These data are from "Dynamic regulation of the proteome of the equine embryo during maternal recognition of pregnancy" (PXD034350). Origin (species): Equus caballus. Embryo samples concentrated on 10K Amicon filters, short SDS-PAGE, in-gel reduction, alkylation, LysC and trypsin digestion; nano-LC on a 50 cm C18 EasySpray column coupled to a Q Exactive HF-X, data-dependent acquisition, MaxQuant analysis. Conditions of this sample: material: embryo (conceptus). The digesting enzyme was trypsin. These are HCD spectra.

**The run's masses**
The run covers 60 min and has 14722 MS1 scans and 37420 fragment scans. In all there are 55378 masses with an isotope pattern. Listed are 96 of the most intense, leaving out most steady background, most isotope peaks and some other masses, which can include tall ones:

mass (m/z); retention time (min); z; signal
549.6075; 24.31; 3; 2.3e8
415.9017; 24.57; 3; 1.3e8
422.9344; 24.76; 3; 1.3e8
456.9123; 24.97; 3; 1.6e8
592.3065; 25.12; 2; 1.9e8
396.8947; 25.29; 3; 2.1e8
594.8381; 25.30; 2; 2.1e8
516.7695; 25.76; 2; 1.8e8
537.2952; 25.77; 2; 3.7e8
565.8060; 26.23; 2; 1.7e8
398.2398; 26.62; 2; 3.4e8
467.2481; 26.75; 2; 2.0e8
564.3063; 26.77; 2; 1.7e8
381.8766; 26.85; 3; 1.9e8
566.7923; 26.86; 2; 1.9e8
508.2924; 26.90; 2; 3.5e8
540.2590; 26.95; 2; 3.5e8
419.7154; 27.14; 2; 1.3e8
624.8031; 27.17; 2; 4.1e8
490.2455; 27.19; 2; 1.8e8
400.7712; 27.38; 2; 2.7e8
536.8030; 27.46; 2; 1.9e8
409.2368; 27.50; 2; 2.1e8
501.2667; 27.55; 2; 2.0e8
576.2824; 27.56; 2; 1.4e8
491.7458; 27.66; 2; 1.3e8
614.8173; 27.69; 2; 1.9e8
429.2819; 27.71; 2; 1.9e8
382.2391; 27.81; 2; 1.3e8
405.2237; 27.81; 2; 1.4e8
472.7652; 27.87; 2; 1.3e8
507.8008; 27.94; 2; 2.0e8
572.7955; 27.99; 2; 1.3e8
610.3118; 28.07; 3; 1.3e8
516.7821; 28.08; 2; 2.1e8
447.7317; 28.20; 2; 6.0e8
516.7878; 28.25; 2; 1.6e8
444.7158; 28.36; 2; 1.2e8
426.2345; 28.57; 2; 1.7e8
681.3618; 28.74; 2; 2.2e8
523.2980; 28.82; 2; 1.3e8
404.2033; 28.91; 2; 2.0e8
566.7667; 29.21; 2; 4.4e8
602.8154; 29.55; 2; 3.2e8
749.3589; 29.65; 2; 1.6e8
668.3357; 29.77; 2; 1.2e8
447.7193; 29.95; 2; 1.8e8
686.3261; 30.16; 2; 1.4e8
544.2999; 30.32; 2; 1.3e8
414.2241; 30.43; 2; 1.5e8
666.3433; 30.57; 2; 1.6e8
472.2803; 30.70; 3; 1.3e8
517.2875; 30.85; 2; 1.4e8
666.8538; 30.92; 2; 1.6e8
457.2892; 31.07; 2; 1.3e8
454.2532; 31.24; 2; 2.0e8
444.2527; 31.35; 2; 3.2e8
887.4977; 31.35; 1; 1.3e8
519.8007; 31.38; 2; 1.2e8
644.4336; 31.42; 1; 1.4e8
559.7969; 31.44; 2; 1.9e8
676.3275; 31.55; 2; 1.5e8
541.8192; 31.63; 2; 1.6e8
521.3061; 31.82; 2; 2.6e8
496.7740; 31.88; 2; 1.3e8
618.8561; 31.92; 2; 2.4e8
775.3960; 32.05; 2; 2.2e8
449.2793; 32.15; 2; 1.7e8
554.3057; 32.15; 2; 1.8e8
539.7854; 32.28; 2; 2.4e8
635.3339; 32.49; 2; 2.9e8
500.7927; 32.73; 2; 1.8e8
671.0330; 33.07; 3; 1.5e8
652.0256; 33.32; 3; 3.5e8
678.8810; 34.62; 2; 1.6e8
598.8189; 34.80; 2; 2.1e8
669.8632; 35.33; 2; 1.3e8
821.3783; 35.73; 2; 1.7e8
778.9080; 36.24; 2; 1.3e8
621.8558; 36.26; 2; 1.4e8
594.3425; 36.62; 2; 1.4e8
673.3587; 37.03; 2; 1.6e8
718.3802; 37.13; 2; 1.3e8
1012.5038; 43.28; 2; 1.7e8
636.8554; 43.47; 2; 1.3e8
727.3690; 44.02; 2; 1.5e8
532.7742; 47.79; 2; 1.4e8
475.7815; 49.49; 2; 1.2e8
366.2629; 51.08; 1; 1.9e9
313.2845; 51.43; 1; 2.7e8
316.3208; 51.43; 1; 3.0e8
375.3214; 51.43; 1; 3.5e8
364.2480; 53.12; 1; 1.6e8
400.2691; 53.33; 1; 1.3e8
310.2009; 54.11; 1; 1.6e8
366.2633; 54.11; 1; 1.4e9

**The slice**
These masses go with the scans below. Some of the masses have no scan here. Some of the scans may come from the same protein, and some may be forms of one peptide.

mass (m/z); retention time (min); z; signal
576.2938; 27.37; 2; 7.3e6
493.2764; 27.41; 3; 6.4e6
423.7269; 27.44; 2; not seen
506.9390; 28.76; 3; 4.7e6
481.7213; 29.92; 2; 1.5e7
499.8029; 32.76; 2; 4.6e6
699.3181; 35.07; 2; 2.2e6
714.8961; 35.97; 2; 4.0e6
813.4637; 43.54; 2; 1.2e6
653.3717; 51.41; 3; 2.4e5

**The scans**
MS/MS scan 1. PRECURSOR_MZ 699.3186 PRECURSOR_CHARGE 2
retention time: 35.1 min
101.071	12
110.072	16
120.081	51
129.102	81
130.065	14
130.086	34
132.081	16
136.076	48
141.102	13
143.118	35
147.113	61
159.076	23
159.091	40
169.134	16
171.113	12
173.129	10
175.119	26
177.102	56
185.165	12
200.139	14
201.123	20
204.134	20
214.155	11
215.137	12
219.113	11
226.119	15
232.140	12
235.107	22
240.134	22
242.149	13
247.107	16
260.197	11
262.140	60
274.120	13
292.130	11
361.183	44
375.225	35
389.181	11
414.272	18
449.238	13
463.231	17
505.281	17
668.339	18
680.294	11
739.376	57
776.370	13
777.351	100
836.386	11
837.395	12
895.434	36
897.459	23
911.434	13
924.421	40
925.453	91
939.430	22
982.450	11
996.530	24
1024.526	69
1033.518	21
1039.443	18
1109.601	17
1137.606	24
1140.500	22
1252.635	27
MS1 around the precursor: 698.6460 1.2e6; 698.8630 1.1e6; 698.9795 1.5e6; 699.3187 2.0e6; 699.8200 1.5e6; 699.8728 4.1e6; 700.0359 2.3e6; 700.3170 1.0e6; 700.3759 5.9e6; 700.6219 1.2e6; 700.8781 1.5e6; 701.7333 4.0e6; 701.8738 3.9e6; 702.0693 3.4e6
Ions assigned:
| m/z | ion |
|---|---|
| 120.081 | imm(F) |
| 159.076 | b2 |
| 175.119 | y1 |
| 240.134 | b3-H2O |
| 361.183 | y2 |
| 389.181 | y6++ |
| 680.294 | y5 |
| 777.351 | y6 |
| 924.421 | y7 |
| 1039.443 | y8 |
| 1140.500 | y9 |
Possible identities:
1. GTVTDFPGFDE[Carbamidomethyl]R (70%)
2. none of these (30%)

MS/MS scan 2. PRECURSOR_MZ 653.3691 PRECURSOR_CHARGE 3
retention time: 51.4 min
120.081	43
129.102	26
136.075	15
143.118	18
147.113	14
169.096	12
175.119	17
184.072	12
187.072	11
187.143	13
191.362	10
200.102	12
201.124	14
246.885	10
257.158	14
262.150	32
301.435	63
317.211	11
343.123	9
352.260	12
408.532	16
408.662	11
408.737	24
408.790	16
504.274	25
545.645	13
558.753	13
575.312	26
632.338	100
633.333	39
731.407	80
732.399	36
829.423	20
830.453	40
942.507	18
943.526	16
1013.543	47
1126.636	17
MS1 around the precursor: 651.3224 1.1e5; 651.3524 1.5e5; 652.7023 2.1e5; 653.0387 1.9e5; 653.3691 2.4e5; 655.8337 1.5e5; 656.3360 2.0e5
Ions assigned:
| m/z | ion |
|---|---|
| 136.075 | imm(Y) |
| 175.119 | y1 |
| 262.150 | y2 |
| 504.274 | y4 |
| 575.312 | y5 |
| 632.338 | y6 |
| 731.407 | y7 |
| 829.423 | b7 |
| 942.507 | b8 |
| 1013.543 | b9 |
| 1126.636 | b10 |
Possible identities:
1. VPVPC[Carbamidomethyl]YLIALVVGALESR picked at isotope +2 (99%)

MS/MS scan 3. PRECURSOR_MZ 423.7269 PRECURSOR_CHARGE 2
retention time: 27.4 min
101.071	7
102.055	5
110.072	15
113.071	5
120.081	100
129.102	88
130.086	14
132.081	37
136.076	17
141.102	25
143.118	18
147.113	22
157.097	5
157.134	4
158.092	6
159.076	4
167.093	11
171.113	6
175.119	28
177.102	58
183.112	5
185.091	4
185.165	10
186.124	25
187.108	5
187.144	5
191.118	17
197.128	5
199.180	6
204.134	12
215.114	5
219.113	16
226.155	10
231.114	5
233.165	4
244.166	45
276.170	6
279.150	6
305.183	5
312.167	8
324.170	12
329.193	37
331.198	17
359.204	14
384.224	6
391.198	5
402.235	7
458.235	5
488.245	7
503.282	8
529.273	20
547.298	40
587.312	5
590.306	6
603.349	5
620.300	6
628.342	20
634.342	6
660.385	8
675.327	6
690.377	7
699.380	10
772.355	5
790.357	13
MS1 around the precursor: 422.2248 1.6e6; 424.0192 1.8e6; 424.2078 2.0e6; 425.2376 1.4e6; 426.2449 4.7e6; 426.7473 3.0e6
Ions assigned: no ion series assigned
Possible identities: unidentified

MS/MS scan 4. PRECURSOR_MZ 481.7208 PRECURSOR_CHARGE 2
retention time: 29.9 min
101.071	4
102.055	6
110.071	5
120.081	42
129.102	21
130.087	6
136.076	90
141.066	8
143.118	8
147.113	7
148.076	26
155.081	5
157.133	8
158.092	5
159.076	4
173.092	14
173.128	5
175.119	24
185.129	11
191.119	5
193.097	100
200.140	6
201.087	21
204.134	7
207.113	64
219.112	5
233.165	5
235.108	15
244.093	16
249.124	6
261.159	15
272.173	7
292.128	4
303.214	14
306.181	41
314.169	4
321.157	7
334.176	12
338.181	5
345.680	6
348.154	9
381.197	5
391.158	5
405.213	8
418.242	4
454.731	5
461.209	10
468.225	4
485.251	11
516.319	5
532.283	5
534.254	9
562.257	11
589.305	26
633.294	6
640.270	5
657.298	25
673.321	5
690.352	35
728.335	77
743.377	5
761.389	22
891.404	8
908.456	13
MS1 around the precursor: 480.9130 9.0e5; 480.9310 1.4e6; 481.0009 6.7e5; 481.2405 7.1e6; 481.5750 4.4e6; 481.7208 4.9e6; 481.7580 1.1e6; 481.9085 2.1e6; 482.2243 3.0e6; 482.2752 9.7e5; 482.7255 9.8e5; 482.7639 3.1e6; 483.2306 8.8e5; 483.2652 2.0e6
Ions assigned:
| m/z | ion |
|---|---|
| 120.081 | imm(F) |
| 136.076 | imm(Y) |
| 158.092 | y1-NH3 |
| 175.119 | y1 |
| 207.113 | a2 |
| 235.108 | b2 |
| 321.157 | y2-NH3 |
| 338.181 | y2 |
| 391.158 | int. AD[Carbamidomethyl]F |
| 468.225 | y3-NH3 |
| 485.251 | y3 |
| 640.270 | y4-NH3 |
| 657.298 | y4 |
| 728.335 | y5 |
| 891.404 | y6 |
Possible identities:
1. AYAD[Carbamidomethyl]FYR (90%)

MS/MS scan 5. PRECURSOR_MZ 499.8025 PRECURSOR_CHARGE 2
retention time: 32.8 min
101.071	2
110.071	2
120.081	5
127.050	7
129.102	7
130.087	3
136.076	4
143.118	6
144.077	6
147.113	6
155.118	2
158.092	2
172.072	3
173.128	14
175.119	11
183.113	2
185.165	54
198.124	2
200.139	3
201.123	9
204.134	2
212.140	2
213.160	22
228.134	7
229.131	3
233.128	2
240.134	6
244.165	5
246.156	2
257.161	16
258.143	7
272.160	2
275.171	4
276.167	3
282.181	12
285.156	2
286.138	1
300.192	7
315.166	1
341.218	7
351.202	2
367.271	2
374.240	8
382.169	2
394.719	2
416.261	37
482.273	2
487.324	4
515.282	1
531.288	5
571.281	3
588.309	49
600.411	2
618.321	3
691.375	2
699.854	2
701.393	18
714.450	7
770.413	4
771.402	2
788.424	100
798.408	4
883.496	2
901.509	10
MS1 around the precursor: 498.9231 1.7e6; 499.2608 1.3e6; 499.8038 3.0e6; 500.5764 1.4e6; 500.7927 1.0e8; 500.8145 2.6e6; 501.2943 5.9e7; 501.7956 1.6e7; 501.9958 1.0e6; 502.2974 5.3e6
Ions assigned:
| m/z | ion |
|---|---|
| 101.071 | imm(Q) |
| 129.102 | y1-H2O |
| 130.087 | y1-NH3 |
| 144.077 | a1 |
| 147.113 | y1 |
| 172.072 | b1 |
| 244.165 | y4++ |
| 257.161 | a2 |
| 258.143 | y2-NH3 |
| 275.171 | y2 |
| 285.156 | b2 |
| 374.240 | y3 |
| 382.169 | b3-NH3 |
| 487.324 | y4 |
| 600.411 | y5 |
| 714.450 | y6 |
Possible identities:
1. [Carbamidomethyl]-NINLIVQK (40%)
2. none of these (60%)

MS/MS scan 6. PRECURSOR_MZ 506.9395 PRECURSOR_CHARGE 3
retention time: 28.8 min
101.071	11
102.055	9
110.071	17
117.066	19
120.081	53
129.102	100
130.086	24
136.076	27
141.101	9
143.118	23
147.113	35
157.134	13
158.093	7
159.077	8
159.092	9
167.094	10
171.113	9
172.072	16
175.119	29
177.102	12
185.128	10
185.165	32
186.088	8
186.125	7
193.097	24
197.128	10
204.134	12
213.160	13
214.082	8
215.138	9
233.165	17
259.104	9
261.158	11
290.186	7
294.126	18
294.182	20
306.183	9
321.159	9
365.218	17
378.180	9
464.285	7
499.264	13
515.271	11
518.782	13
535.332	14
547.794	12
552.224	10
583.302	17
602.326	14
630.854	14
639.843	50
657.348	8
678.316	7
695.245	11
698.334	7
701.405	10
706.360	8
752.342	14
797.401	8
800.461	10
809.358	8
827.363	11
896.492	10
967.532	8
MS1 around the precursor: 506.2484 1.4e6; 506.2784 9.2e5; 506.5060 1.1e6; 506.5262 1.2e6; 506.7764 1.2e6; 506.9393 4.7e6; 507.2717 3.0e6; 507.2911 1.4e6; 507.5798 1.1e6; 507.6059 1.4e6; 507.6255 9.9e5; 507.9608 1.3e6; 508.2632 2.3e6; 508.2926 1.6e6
Ions assigned:
| m/z | ion |
|---|---|
| 101.071 | imm(Q) |
| 102.055 | imm(E) |
| 117.066 | a1 |
| 120.081 | imm(F) |
| 129.102 | y1-H2O |
| 130.086 | y1-NH3 |
| 147.113 | y1 |
| 259.104 | b2 |
| 294.182 | y2 |
| 365.218 | y3 |
| 464.285 | y4 |
| 535.332 | y5 |
| 630.854 | y11++ |
Possible identities:
1. [Carbamidomethyl]-SNAQRQEIAVAFK (70%)
2. none of these (30%)

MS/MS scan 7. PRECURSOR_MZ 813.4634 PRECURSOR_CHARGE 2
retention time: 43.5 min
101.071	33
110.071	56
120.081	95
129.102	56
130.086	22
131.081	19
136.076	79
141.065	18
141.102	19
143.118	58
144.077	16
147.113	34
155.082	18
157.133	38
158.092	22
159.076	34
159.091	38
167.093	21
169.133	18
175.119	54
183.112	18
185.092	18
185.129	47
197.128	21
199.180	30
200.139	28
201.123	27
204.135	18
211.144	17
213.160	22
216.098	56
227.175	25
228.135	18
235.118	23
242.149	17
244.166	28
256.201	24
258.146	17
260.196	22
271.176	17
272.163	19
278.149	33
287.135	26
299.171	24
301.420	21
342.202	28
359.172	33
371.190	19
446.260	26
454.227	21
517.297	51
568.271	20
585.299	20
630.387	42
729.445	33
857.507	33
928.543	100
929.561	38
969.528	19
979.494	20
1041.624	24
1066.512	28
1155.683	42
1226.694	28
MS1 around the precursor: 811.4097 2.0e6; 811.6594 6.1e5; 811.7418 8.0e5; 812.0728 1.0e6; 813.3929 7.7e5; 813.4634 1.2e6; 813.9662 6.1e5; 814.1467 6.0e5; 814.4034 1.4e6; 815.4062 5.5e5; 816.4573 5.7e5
Ions assigned:
| m/z | ion |
|---|---|
| 101.071 | imm(Q) |
| 129.102 | y1-H2O |
| 130.086 | y1-NH3 |
| 147.113 | y1 |
| 157.133 | a2 |
| 185.129 | b2 |
| 244.166 | a3 |
| 260.196 | y2 |
| 272.163 | b3 |
| 287.135 | int. ASQ |
| 299.171 | int. ANI |
| 371.190 | int. LAE[Carbamidomethyl] |
| 446.260 | y3 |
| 454.227 | b5-NH3 |
| 517.297 | y4 |
| 568.271 | b6-NH3 |
| 585.299 | b6 |
| 630.387 | y5 |
| 729.445 | y6 |
| 857.507 | y7 |
| 928.543 | y8 |
| 1041.624 | y9 |
| 1155.683 | y10 |
| 1226.694 | y11 |
Possible identities:
1. LASQANIAQVLAE[Carbamidomethyl]LK (90%)

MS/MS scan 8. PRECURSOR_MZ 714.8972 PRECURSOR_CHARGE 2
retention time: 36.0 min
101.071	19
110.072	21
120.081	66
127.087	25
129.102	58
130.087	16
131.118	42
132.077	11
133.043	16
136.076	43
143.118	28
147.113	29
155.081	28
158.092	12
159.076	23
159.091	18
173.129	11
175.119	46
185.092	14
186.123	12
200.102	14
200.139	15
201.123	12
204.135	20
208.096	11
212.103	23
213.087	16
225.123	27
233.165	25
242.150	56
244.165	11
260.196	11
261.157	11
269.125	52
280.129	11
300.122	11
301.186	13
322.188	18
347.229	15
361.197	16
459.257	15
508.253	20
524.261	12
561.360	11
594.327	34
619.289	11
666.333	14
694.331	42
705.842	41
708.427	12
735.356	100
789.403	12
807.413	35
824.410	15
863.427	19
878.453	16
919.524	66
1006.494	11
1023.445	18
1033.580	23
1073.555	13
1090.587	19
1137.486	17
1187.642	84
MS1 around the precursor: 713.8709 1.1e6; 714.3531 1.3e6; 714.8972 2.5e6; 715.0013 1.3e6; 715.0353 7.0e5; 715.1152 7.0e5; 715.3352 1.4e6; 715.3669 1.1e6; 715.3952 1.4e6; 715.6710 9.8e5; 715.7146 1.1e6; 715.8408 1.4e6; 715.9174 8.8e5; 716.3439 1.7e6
Ions assigned:
| m/z | ion |
|---|---|
| 101.071 | imm(Q) |
| 120.081 | imm(F) |
| 129.102 | y1-H2O |
| 130.087 | y1-NH3 |
| 147.113 | y1 |
| 225.123 | b2-NH3 |
| 242.150 | b2 |
| 260.196 | y2 |
| 269.125 | int. PGN |
| 347.229 | y3 |
| 561.360 | y5 |
| 594.327 | y11++ |
| 708.427 | y6 |
| 919.524 | y8 |
| 1073.555 | y10-NH3 |
| 1090.587 | y10 |
| 1187.642 | y11 |
Possible identities:
1. IQPGNPNFTLSLK (99%)
Probably co-isolated: ALHADWLAQNC[Carbamidomethyl]QPNYWR [z=3] - y1 175.119, b3 322.188, y2 361.197, b5 508.253, y3 524.261, b6 694.331, y5 735.356, b7 807.413, b8 878.453, y7 1023.445, y8 1137.486

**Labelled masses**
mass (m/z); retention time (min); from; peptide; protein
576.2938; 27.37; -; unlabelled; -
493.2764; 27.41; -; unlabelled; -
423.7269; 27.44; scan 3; unlabelled; -
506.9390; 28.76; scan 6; [Carbamidomethyl]-SNAQRQEIAVAFK (uncertain); ANXA5, if the peptide is right
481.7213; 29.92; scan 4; AYAD[Carbamidomethyl]FYR; Cytochrome c oxidase subunit 6C (A0A3Q2IAA5)
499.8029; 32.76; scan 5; [Carbamidomethyl]-NINLIVQK (only a guess); AP2B1, if the peptide is right
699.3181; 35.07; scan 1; GTVTDFPGFDE[Carbamidomethyl]R (uncertain); ANXA5, if the peptide is right
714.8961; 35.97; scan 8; IQPGNPNFTLSLK; a variant or close relative of AP2B1
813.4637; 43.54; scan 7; LASQANIAQVLAE[Carbamidomethyl]LK; AP2B1
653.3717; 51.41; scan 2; VPVPC[Carbamidomethyl]YLIALVVGALESR picked at isotope +2; LTA4H

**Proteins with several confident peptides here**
- Scans 7 and 8: 2 peptides of AP complex subunit beta (AP2B1, F6YFQ3) or of its close relatives. Scan 5 may belong here too.